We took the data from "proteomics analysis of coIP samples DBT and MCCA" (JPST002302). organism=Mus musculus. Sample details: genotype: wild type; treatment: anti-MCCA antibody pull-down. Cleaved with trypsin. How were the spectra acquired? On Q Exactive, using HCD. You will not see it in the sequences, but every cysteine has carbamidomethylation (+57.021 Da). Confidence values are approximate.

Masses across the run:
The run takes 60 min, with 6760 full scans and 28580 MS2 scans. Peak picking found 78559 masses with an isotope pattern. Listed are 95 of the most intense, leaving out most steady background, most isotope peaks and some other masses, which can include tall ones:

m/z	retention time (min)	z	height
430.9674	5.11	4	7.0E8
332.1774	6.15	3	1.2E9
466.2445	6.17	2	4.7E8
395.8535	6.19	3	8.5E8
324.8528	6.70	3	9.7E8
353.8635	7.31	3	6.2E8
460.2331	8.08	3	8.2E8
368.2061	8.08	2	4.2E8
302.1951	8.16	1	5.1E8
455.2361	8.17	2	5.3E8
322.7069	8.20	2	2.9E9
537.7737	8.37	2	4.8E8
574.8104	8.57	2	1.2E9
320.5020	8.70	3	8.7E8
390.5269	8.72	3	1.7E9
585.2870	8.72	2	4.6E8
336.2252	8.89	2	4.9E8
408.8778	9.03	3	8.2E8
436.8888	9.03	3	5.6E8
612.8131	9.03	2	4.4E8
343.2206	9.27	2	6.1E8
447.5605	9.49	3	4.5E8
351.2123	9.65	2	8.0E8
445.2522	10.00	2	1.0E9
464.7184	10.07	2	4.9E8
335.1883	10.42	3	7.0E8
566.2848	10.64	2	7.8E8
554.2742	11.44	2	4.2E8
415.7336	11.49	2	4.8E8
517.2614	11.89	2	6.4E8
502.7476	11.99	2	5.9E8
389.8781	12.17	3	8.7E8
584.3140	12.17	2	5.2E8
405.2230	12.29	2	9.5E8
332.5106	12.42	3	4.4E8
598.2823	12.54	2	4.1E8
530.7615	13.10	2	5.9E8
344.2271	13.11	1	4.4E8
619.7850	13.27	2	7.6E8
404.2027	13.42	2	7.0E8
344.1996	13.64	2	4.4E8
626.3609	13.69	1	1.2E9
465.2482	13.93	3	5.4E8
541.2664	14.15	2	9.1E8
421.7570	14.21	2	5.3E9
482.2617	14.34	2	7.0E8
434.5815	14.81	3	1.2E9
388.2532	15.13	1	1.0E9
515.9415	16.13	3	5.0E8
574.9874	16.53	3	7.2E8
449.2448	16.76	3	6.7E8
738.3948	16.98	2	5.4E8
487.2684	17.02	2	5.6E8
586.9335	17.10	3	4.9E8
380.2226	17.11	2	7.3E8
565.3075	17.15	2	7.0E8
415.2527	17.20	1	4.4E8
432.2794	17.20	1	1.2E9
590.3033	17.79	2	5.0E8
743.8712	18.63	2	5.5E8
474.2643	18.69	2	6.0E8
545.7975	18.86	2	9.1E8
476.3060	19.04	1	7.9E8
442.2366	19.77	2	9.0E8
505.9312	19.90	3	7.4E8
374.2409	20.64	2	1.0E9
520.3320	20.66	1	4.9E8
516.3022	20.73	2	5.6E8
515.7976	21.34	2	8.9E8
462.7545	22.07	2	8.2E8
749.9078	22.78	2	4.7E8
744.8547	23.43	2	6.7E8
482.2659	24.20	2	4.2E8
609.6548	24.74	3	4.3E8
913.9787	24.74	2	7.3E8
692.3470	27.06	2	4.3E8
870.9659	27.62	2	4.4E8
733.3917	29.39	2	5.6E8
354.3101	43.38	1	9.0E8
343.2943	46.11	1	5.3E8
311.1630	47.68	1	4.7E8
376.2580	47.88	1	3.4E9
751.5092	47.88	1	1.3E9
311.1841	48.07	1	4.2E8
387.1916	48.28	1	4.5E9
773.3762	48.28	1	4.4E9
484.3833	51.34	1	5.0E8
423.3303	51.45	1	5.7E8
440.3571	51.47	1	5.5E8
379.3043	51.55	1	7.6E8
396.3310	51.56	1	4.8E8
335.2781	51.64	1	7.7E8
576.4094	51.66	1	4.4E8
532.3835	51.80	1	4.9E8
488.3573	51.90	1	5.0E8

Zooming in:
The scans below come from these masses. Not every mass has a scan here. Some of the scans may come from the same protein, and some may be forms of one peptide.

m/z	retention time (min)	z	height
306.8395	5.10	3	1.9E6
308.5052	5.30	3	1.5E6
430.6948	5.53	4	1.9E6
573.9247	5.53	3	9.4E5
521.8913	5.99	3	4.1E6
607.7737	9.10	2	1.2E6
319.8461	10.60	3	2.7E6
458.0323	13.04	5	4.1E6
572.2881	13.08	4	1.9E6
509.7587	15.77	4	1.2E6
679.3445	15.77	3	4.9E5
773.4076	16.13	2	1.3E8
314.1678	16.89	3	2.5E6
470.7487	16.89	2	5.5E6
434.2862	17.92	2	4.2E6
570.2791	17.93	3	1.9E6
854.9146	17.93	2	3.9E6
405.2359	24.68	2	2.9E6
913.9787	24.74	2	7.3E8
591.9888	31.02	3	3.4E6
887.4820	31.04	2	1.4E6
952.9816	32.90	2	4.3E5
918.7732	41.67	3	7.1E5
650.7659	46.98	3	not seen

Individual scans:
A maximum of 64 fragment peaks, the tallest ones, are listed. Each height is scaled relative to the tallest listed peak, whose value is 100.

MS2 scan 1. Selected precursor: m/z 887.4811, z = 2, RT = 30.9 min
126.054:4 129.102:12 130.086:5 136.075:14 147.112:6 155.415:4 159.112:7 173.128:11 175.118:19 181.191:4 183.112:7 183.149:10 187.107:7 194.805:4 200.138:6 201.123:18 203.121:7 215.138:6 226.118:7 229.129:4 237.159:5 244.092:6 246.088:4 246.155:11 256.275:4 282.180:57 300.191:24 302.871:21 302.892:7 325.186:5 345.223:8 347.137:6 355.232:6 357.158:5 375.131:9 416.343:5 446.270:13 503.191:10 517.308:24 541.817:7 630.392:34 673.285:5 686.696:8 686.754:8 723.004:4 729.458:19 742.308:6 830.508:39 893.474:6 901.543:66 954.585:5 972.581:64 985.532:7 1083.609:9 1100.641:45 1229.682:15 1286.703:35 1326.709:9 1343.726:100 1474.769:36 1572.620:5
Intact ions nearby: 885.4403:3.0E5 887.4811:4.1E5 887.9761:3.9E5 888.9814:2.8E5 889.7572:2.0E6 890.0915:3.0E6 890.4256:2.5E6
Possible peptides:
1. ISVMGGEQAATVLATVAR (99%)
Peak assignments: int. SV-CO = 159.112, a2 = 173.128, y1 = 175.118, b2-H2O = 183.112, int. SV = 187.107, b2 = 201.123, y2-NH3 = 229.129, int. GGE = 244.092, int. MGG = 246.088, y2 = 246.155, b3-H2O = 282.180, b3 = 300.191, y3 = 345.223, int. MGGE = 375.131, y4 = 446.270, y5 = 517.308, y11-H2O++ = 541.817, y6 = 630.392, y7 = 729.458, y8 = 830.508, y9 = 901.543, y10 = 972.581, y11-NH3 = 1083.609, y11 = 1100.641, y12 = 1229.682, y13 = 1286.703, y14-NH3 = 1326.709, y14 = 1343.726, y15 = 1474.769

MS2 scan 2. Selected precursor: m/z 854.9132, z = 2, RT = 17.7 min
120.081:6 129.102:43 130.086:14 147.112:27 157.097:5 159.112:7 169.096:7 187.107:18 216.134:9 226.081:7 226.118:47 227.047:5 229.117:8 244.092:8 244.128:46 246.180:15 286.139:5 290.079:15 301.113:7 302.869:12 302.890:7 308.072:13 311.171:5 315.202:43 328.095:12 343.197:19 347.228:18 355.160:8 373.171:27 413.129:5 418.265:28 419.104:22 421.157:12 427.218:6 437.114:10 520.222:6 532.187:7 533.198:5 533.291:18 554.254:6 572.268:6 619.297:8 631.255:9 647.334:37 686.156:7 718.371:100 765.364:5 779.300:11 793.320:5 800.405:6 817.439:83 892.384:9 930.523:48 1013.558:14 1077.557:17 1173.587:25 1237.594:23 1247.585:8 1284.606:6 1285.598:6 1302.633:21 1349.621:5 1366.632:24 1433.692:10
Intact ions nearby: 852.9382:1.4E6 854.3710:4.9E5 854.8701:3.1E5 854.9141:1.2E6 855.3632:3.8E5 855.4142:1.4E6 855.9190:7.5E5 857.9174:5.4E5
Possible peptides:
1. VSGVECM(ox)IVANDATVK (99%)
Peak assignments: y1-H2O = 129.102, y1-NH3 = 130.086, y1 = 147.112, int. GV = 157.097, a2 = 159.112, b2-H2O = 169.096, b2 = 187.107, a3 = 216.134, b3-H2O = 226.118, int. VE = 229.117, b3 = 244.128, y2 = 246.180, int. GVE = 286.139, int. EC = 290.079, int. AND = 301.113, int. CM(ox) = 308.072, a4 = 315.202, b4 = 343.197, y3 = 347.228, int. SGVE = 373.171, y4 = 418.265, int. ECM(ox)-H2O = 419.104, int. CM(ox)I = 421.157, int. ECM(ox) = 437.114, int. CM(ox)IV = 520.222, y5 = 533.291, y11++ = 619.297, y6 = 647.334, y7 = 718.371, b7 = 779.300, y8-NH3 = 800.405, y8 = 817.439, b8 = 892.384, y9 = 930.523, y10-CH4SO = 1013.558, y10 = 1077.557, y11-CH4SO = 1173.587, y11 = 1237.594, y12-CH4SO = 1302.633, y12 = 1366.632

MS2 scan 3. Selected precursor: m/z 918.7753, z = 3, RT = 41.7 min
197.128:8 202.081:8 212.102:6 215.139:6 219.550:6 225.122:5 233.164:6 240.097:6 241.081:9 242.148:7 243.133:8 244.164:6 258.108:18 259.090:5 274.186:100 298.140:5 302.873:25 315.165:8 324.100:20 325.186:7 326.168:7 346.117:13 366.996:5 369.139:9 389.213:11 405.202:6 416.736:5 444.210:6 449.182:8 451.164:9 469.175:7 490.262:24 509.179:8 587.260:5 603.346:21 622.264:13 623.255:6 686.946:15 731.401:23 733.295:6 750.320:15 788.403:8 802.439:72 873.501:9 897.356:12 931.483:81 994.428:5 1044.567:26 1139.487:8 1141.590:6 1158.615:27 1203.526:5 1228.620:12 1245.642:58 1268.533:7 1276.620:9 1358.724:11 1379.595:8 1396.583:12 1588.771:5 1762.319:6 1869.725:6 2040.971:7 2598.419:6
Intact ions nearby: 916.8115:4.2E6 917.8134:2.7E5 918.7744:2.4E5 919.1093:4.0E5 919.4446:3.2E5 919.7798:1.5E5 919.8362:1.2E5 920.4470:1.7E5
Possible peptides:
1. YCGQLQM(ox)IQ(deam)EQISNLEAQITDVR (95%)
Peak assignments: int. IT-H2O = 197.128, int. SN = 202.081, int. IT = 215.139, int. EQ-H2O = 240.097, int. Q(deam)E-H2O = 241.081, int. QL = 242.148, int. IQ(deam) = 243.133, int. EQ = 258.108, int. Q(deam)E = 259.090, y2 = 274.186, int. ISN = 315.165, b2 = 324.100, int. CGQ = 346.117, y3 = 389.213, int. SNLE = 444.210, y4 = 490.262, b4 = 509.179, y5 = 603.346, b5 = 622.264, y6 = 731.401, b6-NH3 = 733.295, b6 = 750.320, y7 = 802.439, b7 = 897.356, y8 = 931.483, y9 = 1044.567, b9 = 1139.487, y10-NH3 = 1141.590, y10 = 1158.615, y11-NH3 = 1228.620, y11 = 1245.642, b10 = 1268.533, y12 = 1358.724, b11 = 1396.583

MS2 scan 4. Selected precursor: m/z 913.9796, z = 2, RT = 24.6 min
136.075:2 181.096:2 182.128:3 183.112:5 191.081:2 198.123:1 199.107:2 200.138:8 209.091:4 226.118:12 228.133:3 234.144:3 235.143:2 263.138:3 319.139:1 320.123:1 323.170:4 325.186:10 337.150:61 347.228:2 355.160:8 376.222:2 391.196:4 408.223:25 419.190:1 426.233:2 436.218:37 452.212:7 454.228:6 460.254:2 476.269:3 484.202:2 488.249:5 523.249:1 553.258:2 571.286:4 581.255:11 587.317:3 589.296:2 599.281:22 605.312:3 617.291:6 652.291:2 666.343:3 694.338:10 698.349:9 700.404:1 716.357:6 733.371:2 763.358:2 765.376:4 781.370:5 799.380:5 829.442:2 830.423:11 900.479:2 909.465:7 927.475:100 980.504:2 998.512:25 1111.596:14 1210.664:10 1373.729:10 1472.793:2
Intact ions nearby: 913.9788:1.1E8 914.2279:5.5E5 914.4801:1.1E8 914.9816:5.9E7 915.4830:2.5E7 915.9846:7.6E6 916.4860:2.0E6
Possible peptides: no peptide assigned

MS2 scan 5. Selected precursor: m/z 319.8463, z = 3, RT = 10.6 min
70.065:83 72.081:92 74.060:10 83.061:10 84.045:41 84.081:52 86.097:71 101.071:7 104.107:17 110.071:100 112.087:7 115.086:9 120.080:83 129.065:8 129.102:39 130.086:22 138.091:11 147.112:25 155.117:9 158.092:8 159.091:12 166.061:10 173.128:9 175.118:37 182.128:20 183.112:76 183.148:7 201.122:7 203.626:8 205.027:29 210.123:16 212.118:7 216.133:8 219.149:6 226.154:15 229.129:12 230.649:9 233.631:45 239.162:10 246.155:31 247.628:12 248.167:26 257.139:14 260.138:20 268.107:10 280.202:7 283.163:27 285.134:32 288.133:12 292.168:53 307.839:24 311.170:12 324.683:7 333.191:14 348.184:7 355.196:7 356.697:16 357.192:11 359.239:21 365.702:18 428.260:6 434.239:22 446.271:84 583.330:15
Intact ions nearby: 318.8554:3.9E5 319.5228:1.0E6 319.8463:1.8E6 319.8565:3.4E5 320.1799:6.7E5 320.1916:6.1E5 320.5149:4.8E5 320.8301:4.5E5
Possible peptides:
1. QVFHSLAR (99%)
Peak assignments: V immonium = 72.081, Q-NH3 immonium = 84.045, L/I immonium = 86.097, a1 = 101.071, H immonium = 110.071, R-NH3 immonium = 112.087, F immonium = 120.080, y1-NH3 = 158.092, int. SL-CO = 173.128, y1 = 175.118, int. SL-H2O = 183.112, int. SL = 201.122, b2-H2O = 210.123, y2-NH3 = 229.129, y2 = 246.155, b4-H2O++ = 247.628, int. FH-CO = 257.139, y5-H2O++ = 283.163, int. FH = 285.134, y5++ = 292.168, b3-H2O = 357.192, y3 = 359.239, y6++ = 365.702, y4-H2O = 428.260, y4 = 446.271, y5 = 583.330

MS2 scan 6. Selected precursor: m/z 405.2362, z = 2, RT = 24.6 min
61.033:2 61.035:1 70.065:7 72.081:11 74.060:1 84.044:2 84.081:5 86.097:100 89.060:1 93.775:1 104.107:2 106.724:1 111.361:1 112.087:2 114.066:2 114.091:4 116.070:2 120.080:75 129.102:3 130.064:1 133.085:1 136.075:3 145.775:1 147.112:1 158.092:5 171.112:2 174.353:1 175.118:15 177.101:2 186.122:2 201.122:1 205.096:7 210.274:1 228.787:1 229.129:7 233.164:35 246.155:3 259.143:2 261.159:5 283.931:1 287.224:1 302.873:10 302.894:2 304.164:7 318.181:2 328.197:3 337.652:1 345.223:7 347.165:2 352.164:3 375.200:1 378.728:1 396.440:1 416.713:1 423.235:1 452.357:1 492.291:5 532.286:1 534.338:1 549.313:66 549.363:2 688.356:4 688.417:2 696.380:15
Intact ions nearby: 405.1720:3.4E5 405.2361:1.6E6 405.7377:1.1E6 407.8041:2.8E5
Possible peptides:
1. LFGFVAR (99%)
Peak assignments: V immonium = 72.081, L/I immonium = 86.097, R-NH3 immonium = 112.087, F immonium = 120.080, y1-NH3 = 158.092, int. VA = 171.112, y1 = 175.118, int. FG-CO = 177.101, int. FG = 205.096, y2-NH3 = 229.129, a2 = 233.164, y2 = 246.155, b2 = 261.159, int. GFV = 304.164, b3 = 318.181, y3-NH3 = 328.197, y3 = 345.223, int. FGF = 352.164, int. GFVA = 375.200, y4 = 492.291, y5-NH3 = 532.286, y5 = 549.313, y6 = 696.380

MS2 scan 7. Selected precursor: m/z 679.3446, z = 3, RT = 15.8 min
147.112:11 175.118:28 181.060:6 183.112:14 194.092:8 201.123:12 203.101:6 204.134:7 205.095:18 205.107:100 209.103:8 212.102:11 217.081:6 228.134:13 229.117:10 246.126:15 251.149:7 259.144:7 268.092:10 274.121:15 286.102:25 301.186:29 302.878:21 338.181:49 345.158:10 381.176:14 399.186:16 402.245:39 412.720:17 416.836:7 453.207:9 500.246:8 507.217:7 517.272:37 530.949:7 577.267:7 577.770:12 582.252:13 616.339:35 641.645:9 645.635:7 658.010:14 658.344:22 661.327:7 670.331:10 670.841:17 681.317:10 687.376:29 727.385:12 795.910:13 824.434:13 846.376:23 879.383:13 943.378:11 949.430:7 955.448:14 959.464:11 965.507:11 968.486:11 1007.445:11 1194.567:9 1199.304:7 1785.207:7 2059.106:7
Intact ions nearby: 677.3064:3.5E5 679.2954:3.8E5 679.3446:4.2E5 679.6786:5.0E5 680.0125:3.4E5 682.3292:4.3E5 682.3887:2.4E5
Possible peptides:
1. INM(ox)AHLCVIGSHAVN(deam)GVAR (99%)
Peak assignments: y1 = 175.118, b2 = 228.134, y4 = 402.245, y8++ = 412.720, y5-NH3 = 500.246, y5 = 517.272, y6 = 616.339, y18+++ = 641.645, p-CH4SO+++ = 658.010, p-CH4SO+++ 13C = 658.344, y13++ = 670.841, y7 = 687.376, y14++ = 727.385, y15++ = 795.910, y8 = 824.434, b8 = 955.448, y10 = 968.486, b11-H2O = 1194.567

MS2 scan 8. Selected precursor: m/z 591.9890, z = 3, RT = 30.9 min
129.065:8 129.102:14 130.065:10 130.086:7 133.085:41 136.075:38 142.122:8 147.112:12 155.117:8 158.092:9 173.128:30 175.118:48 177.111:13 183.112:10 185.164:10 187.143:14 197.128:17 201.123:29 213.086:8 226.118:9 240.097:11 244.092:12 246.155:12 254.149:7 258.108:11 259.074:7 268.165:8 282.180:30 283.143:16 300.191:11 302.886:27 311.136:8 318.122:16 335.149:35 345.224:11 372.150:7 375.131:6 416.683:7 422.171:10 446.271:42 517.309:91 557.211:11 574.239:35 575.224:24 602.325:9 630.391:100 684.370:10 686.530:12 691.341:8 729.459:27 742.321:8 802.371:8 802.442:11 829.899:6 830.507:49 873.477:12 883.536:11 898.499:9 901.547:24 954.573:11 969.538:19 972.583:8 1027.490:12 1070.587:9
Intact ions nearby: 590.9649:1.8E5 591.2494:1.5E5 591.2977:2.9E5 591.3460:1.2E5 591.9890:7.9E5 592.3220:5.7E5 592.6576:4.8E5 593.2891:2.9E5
Same neutral mass as scan 1, at another charge and at about the same time. Recurring here: scan 1's y3, y4, y5, y6, y7, y8, y9 and y10.
Possible peptides:
1. ISVMGGEQAATVLATVAR (99%)
Peak assignments: y1-NH3 = 158.092, a2 = 173.128, y1 = 175.118, b2-H2O = 183.112, b2 = 201.123, int. EQ-H2O = 240.097, int. GGE = 244.092, y2 = 246.155, int. EQ = 258.108, b3-H2O = 282.180, b3 = 300.191, y3 = 345.224, int. GGEQ = 372.150, int. MGGE = 375.131, y4 = 446.271, y5 = 517.309, y6 = 630.391, y7 = 729.459, b8 = 802.371, y8 = 830.507, y9-H2O = 883.536, y9 = 901.547, y10-H2O = 954.573, y10 = 972.583, b11-H2O = 1027.490

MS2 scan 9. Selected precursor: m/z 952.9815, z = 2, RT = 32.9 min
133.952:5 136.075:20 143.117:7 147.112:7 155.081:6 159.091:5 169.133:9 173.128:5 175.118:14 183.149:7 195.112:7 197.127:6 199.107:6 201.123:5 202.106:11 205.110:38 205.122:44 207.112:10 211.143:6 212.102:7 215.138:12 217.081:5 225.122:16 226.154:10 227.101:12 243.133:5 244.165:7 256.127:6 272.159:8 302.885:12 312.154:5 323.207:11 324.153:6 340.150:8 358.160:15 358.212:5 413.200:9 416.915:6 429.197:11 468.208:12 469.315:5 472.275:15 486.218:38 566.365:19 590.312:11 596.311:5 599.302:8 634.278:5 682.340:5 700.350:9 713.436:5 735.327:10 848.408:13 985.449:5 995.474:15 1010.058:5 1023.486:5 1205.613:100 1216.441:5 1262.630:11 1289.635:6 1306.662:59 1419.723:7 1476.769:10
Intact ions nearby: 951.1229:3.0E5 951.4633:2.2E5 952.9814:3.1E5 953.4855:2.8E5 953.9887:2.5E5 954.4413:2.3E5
Possible peptides:
1. (ac)-LSDAGITPLFLTSQEDR (85%)
Peak assignments: y1 = 175.118, int. PL-CO = 183.149, int. TP = 199.107, int. PL = 211.143, a2 = 215.138, b2-H2O = 225.122, b2 = 243.133, int. GIT = 272.159, b3-H2O = 340.150, b3 = 358.160, int. PLF = 358.212, b4 = 429.197, b5-H2O = 468.208, b5 = 486.218, b6 = 599.302, y5 = 634.278, b7-H2O = 682.340, b7 = 700.350, y6 = 735.327, y7 = 848.408, y8 = 995.474, y10 = 1205.613, y11-NH3 = 1289.635, y11 = 1306.662, y13 = 1476.769

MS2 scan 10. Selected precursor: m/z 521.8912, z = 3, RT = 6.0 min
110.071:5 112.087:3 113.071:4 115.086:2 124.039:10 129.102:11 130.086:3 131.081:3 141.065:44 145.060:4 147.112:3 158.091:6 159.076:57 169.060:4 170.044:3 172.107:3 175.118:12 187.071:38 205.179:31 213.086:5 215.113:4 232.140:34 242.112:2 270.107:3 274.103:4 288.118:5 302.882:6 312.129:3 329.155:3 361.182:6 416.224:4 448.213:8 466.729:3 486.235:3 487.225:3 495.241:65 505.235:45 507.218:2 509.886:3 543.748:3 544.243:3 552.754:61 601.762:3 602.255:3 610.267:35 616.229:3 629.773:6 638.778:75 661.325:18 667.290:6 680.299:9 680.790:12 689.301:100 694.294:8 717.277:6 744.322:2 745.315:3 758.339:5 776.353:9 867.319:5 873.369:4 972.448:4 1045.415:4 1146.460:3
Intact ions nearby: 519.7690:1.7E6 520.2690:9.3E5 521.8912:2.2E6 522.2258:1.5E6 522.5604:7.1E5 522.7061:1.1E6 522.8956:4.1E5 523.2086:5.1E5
Possible peptides:
1. GETGDDGRDGVGSEGR (99%)
Peak assignments: R-NH3 immonium = 112.087, int. GS = 145.060, y1-NH3 = 158.091, a2 = 159.076, b2-H2O = 169.060, y1 = 175.118, b2 = 187.071, y2-NH3 = 215.113, y2 = 232.140, b3-H2O = 270.107, int. TGD = 274.103, b3 = 288.118, int. DGR = 329.155, y3 = 361.182, y4 = 448.213, y9++ = 466.729, y10-H2O++ = 486.235, y5-H2O = 487.225, y10++ = 495.241, y5 = 505.235, y11-H2O++ = 543.748, y11-NH3++ = 544.243, y11++ = 552.754, y12++ = 610.267, y13-H2O++ = 629.773, y13++ = 638.778, y7 = 661.325, y14-H2O++ = 680.299, y14-NH3++ = 680.790, y14++ = 689.301, y15-NH3++ = 745.315, y8-H2O = 758.339, y8 = 776.353, y10-NH3 = 972.448

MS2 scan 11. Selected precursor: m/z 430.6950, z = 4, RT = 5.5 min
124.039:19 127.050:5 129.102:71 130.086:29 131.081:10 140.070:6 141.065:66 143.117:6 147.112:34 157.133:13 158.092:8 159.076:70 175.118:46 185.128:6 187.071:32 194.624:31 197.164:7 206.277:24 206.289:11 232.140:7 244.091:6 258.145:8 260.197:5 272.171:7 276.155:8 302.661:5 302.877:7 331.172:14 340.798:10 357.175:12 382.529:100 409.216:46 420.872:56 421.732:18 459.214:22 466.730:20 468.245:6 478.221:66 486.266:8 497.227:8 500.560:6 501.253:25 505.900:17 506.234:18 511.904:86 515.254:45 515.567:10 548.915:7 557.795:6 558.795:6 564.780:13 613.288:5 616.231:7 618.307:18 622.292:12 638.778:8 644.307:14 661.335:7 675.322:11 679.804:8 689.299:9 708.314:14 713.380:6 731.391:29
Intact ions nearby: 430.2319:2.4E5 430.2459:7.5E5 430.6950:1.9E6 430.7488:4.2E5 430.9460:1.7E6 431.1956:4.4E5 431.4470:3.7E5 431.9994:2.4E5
Against scan 10, this peptide measures about 156.10 Da heavier. Shared peaks include scan 10's b2 and y1. Shifted by that mass: that scan's y5 to 661.335 (y6 here).
Possible peptides:
1. GETGDDGRDGVGSEGRR (99%)
Peak assignments: y3+++ = 130.086, y1-NH3 = 158.092, a2 = 159.076, y1 = 175.118, b2 = 187.071, y3++ = 194.624, y5++ = 302.661, y6++ = 331.172, y11+++ = 382.529, y8++ = 409.216, y12+++ = 420.872, y13+++ = 459.214, y9++ = 466.730, y14+++ = 478.221, y15+++ = 511.904, y11-NH3++ = 564.780, y12-NH3++ = 622.292, y6-NH3 = 644.307, y6 = 661.335, y13-NH3++ = 679.804, y14-NH3++ = 708.314

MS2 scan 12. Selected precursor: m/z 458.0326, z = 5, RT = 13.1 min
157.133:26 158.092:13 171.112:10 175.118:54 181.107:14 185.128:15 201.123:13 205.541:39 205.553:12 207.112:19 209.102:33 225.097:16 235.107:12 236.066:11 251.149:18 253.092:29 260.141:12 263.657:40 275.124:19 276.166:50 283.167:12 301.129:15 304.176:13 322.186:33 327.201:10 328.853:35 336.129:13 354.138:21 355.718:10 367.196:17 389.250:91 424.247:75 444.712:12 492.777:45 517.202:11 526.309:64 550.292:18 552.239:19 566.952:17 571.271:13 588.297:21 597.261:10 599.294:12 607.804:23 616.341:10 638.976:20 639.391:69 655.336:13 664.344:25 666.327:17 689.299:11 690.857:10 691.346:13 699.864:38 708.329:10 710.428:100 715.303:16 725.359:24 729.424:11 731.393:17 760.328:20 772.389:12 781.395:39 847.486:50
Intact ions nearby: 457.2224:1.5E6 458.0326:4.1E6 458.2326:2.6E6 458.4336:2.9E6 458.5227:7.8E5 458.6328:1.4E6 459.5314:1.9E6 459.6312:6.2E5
Possible peptides:
1. KSGVTDHYALDDHHALHLTR (99%)
Peak assignments: int. AL-CO = 157.133, y1-NH3 = 158.092, y1 = 175.118, int. HA-CO = 181.107, int. AL = 185.128, int. VT = 201.123, int. YA-CO = 207.112, int. HA = 209.102, int. DH-CO = 225.097, int. YA = 235.107, int. LH = 251.149, int. DH = 253.092, y4++ = 263.657, int. HH = 275.124, y2 = 276.166, y7+++ = 283.167, int. HY = 301.129, int. HAL = 322.186, y8+++ = 328.853, int. TDH-H2O = 336.129, int. TDH = 354.138, y6++ = 355.718, y9+++ = 367.196, y3 = 389.250, y7++ = 424.247, b8++ = 444.712, y8++ = 492.777, int. TDHY = 517.202, y4 = 526.309, y9++ = 550.292, y14+++ = 566.952, b6-NH3 = 571.271, b6 = 588.297, y10-NH3++ = 599.294, y10++ = 607.804, y16+++ = 638.976, y5 = 639.391, y11-H2O++ = 655.336, y11++ = 664.344, y12-H2O++ = 690.857, y12-NH3++ = 691.346, y12++ = 699.864, b7-NH3 = 708.329, y6 = 710.428, b7 = 725.359, y13-H2O++ = 772.389, y13++ = 781.395, y7 = 847.486

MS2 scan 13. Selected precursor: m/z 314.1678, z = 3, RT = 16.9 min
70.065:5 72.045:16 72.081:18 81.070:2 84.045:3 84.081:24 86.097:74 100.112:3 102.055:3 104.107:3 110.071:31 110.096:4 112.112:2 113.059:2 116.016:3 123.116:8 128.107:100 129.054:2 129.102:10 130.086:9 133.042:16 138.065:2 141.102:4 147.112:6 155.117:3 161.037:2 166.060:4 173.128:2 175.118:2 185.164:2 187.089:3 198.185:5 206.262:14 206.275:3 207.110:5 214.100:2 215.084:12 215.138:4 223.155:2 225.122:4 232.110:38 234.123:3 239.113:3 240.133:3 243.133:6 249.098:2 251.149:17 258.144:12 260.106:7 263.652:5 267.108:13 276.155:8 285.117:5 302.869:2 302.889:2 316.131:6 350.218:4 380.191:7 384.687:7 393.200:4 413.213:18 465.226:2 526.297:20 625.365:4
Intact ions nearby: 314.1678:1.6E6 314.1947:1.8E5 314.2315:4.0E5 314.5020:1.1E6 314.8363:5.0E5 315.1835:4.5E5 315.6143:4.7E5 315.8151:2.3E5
Possible peptides:
1. (ac)-LCVLHEK (90%)
Peak assignments: V immonium = 72.081, E-H2O immonium = 84.045, K-NH3 immonium = 84.081, L/I immonium = 86.097, E immonium = 102.055, H immonium = 110.071, a1 = 128.107, y1-H2O = 129.102, y1-NH3 = 130.086, C(cam) immonium = 133.042, y1 = 147.112, y3++ = 207.110, int. LH-CO = 223.155, int. CV-CO = 232.110, int. HE-CO = 239.113, int. HE-H2O = 249.098, int. LH = 251.149, y2-H2O = 258.144, int. CV = 260.106, y4++ = 263.652, int. HE = 267.108, y2 = 276.155, b2 = 316.131, int. VLH = 350.218, int. LHE = 380.191, y6-NH3++ = 384.687, y6++ = 393.200, y3 = 413.213, y4 = 526.297, y5 = 625.365

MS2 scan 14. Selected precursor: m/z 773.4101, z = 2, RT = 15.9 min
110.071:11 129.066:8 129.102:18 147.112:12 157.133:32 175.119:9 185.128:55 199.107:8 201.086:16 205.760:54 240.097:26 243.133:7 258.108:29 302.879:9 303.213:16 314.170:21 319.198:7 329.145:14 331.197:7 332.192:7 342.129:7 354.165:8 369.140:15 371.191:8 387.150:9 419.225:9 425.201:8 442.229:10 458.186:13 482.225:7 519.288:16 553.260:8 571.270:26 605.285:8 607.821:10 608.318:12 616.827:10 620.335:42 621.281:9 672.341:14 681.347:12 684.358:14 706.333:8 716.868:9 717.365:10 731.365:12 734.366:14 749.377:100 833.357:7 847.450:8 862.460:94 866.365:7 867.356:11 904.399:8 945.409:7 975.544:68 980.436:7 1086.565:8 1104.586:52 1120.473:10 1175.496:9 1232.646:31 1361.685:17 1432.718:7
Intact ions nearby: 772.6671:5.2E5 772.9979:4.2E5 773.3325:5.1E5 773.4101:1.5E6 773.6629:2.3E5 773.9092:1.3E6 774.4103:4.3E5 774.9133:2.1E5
Possible peptides:
1. AIEGAQ(deam)RAAAMARTK (45%)
2. AIEGAQR(cit)AAAMARTK (10%)
The peaks do not settle the modification site.
Peak assignments, taking the likeliest candidate: y1-H2O = 129.102, y1 = 147.112, a2 = 157.133, b2 = 185.128, int. EGA-H2O = 240.097, int. EGA = 258.108, b3 = 314.170, b4 = 371.191, int. EGAQ(deam) = 387.150, b5 = 442.229, b6-H2O = 553.260, b6 = 571.270, y12-H2O++ = 607.821, y12-NH3++ = 608.318, y12++ = 616.827, y13-H2O++ = 672.341, y13++ = 681.347, y9 = 975.544, y10 = 1104.586, y12 = 1232.646, y13 = 1361.685

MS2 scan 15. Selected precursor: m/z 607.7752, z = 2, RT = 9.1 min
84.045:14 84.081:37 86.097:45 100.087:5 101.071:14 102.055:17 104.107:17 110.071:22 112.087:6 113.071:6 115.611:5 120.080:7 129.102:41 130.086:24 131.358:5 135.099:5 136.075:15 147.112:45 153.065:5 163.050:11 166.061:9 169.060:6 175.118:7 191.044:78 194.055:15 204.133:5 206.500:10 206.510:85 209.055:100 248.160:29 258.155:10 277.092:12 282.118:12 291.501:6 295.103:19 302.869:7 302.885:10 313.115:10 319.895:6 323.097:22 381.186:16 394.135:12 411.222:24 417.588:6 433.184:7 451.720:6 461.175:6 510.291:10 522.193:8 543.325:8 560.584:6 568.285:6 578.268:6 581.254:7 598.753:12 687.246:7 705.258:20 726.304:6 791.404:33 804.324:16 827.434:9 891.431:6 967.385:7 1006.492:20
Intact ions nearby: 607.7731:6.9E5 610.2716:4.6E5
Possible peptides:
1. EGSQGSHVYTK, carrying a sodium ion in place of a proton (+21.982 Da) at an undetermined site (90%)
Peak assignments: Q-NH3 immonium = 84.045, K-NH3 immonium = 84.081, Q immonium = 101.071, H immonium = 110.071, y1-H2O = 129.102, y1-NH3 = 130.086, Y immonium = 136.075, y1 = 147.112, b2-H2O = 191.044, b2 = 209.055, y2 = 248.160, int. GSH = 282.118, int. GSHV = 381.186, y3 = 411.222, y8-NH3++ = 451.720, y4 = 510.291, b7-H2O = 687.246, b7 = 705.258, y7 = 791.404, b8 = 804.324, b9 = 967.385, y9 = 1006.492

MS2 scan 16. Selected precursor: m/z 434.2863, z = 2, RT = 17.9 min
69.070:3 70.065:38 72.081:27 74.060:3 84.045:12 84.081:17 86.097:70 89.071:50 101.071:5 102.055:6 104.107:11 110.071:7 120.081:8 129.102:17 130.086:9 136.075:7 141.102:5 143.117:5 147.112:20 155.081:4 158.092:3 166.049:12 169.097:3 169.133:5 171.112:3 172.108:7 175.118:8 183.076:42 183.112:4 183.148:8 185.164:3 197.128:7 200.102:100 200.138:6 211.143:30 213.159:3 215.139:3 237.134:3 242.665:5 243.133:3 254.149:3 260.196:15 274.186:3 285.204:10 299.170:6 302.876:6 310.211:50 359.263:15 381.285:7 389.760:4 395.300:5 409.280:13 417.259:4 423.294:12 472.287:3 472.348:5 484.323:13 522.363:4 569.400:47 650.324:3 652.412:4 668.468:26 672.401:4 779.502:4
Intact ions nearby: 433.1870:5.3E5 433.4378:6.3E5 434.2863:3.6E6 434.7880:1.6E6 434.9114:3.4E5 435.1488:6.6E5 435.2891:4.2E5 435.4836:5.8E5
Possible peptides:
1. AQVPLVIK (99%)
Peak assignments: P immonium = 70.065, V immonium = 72.081, Q-NH3 immonium = 84.045, K-NH3 immonium = 84.081, L/I immonium = 86.097, Q immonium = 101.071, y1-H2O = 129.102, y1-NH3 = 130.086, y1 = 147.112, int. VP-CO = 169.133, a2 = 172.108, b2-NH3 = 183.076, int. PL-CO = 183.148, int. LV-CO = 185.164, int. VP = 197.128, b2 = 200.102, int. PL = 211.143, int. LV = 213.159, y2 = 260.196, y5++ = 285.204, b3 = 299.170, int. VPL = 310.211, y3 = 359.263, int. VPLV = 409.280, int. PLVI = 423.294, y4 = 472.348, y5 = 569.400, y6 = 668.468, y7-NH3 = 779.502

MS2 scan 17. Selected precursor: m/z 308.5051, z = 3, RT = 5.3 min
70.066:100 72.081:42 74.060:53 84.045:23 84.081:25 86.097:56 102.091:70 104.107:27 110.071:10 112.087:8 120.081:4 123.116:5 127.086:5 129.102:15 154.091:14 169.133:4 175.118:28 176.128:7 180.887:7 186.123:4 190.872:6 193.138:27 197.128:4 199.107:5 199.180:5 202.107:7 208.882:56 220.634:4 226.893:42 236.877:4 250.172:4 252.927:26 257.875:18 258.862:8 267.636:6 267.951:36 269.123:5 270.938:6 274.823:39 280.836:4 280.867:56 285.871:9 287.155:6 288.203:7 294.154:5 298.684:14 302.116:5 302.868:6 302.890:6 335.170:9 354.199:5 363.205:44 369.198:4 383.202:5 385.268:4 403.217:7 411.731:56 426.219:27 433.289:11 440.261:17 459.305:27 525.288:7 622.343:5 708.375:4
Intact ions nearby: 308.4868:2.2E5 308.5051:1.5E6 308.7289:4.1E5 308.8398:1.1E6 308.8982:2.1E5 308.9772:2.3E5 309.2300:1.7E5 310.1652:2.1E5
Possible peptides:
1. TPERPPAR (99%)
Peak assignments: P immonium = 70.066, a1 = 74.060, E-H2O immonium = 84.045, R-NH3 immonium = 112.087, y1 = 175.118, b2 = 199.107, y4++ = 220.634, y7+++ = 274.823, y5++ = 298.684, y6-H2O++ = 354.199, y6++ = 363.205, int. PER = 383.202, y7-NH3++ = 403.217, y7++ = 411.731, y4 = 440.261, y6-NH3 = 708.375
Looks chimeric with: M(ox)GPPVGGHR (3+), giving b3 = 302.116, y3 = 369.198, y4 = 426.219, y5 = 525.288, y6 = 622.343

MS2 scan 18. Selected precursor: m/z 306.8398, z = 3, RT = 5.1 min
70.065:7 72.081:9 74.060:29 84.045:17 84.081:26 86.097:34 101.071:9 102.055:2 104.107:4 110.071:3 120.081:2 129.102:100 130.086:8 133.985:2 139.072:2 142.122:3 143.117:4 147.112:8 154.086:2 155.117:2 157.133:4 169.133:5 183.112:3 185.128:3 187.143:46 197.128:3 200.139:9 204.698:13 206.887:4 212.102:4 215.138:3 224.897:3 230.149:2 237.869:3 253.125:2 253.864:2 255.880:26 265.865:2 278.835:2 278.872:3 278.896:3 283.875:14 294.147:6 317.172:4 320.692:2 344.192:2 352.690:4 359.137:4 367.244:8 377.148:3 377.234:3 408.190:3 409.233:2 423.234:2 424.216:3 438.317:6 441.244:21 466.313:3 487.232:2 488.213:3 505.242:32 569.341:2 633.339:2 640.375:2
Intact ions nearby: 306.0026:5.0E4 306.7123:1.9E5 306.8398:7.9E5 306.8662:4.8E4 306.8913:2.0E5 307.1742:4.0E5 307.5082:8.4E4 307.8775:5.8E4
Possible peptides:
1. TLAKPNM(ox)K (99%)
Peak assignments: P immonium = 70.065, y1++ = 74.060, K-NH3 immonium = 84.081, L/I immonium = 86.097, y1-H2O = 129.102, y1-NH3 = 130.086, y1 = 147.112, a2 = 187.143, b2-H2O = 197.128, b2 = 215.138, y2-CH4SO = 230.149, y4++ = 253.125, y2 = 294.147, y5++ = 317.172, y6-CH4SO++ = 320.692, y3-CH4SO = 344.192, y6++ = 352.690, int. PNM(ox) = 359.137, y7-CH4SO++ = 377.234, y3 = 408.190, y7++ = 409.233, y4-CH4SO = 441.244, y4-H2O = 487.232, y4-NH3 = 488.213, y4 = 505.242, y5-CH4SO = 569.341, y5 = 633.339, y6-CH4SO = 640.375

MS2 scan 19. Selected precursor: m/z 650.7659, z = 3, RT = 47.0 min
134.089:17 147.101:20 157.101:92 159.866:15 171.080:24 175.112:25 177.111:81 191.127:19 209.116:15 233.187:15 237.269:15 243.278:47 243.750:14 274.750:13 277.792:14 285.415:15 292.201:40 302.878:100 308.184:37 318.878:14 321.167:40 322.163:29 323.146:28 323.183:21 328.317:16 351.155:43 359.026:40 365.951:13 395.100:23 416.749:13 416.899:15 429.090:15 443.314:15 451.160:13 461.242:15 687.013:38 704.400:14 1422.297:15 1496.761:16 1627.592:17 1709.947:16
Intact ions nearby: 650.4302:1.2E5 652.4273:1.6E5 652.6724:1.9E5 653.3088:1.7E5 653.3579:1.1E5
Possible peptides: not identified

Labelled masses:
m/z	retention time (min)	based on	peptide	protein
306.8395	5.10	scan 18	TLAKPNM(ox)K	Hadhb
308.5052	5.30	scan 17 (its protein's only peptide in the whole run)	TPERPPAR	Trim72 (rests on one peptide)
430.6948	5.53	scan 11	GETGDDGRDGVGSEGRR	Col6a3
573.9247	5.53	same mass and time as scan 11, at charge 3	GETGDDGRDGVGSEGRR	Col6a3
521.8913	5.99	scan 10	GETGDDGRDGVGSEGR	Col6a3
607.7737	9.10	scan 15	EGSQGSHVYTK and a sodium ion in place of a proton (+21.982 Da), position not fixed by the fragments	A2M of Bos taurus, a contaminant
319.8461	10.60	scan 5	QVFHSLAR	Cand2
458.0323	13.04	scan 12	KSGVTDHYALDDHHALHLTR	Mccc2
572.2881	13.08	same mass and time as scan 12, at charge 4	KSGVTDHYALDDHHALHLTR	Mccc2
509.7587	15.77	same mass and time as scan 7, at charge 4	INM(ox)AHLCVIGSHAVN(deam)GVAR	Pygb
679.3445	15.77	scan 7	INM(ox)AHLCVIGSHAVN(deam)GVAR	Pygb
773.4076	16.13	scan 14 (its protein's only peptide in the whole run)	AIEGAQ(deam)RAAAMARTK (only a guess)	Jph1, if the peptide is right (rests on one peptide)
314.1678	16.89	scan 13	(ac)-LCVLHEK	ALB of Bos taurus, a contaminant
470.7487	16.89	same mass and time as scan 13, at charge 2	(ac)-LCVLHEK	ALB of Bos taurus, a contaminant
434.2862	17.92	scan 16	AQVPLVIK	Cand2
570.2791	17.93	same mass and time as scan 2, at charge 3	VSGVECM(ox)IVANDATVK	Mccc2
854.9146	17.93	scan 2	VSGVECM(ox)IVANDATVK	Mccc2
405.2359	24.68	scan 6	LFGFVAR	Tns1
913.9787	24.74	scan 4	not assigned	-
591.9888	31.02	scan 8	ISVMGGEQAATVLATVAR	Mccc2
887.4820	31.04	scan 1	ISVMGGEQAATVLATVAR	Mccc2
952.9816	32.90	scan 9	(ac)-LSDAGITPLFLTSQEDR	Col6a3
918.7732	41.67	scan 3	YCGQLQM(ox)IQ(deam)EQISNLEAQITDVR	KRT9 of Homo sapiens (or a close relative), a contaminant
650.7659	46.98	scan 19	not assigned	-

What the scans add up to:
- Scans 1, 2, 8 and 12: 3 peptides of Methylcrotonoyl-CoA carboxylase beta chain, mitochondrial (Mccc2, Q3ULD5). These scans cover residues 126-141, 269-288 and 470-487 of its 563 residues.
- Scans 5 and 16: 2 peptides of Cullin-associated NEDD8-dissociated protein 2 (Cand2, Q6ZQ73). These scans cover residues 431-438 and 798-805 of its 1235 residues.
- Scans 9, 10 and 11: 3 peptides of Collagen, type VI, alpha 3 (Col6a3, J3QQ16). These scans cover residues 1681-1697 and 1923-1939 of its 2677 residues.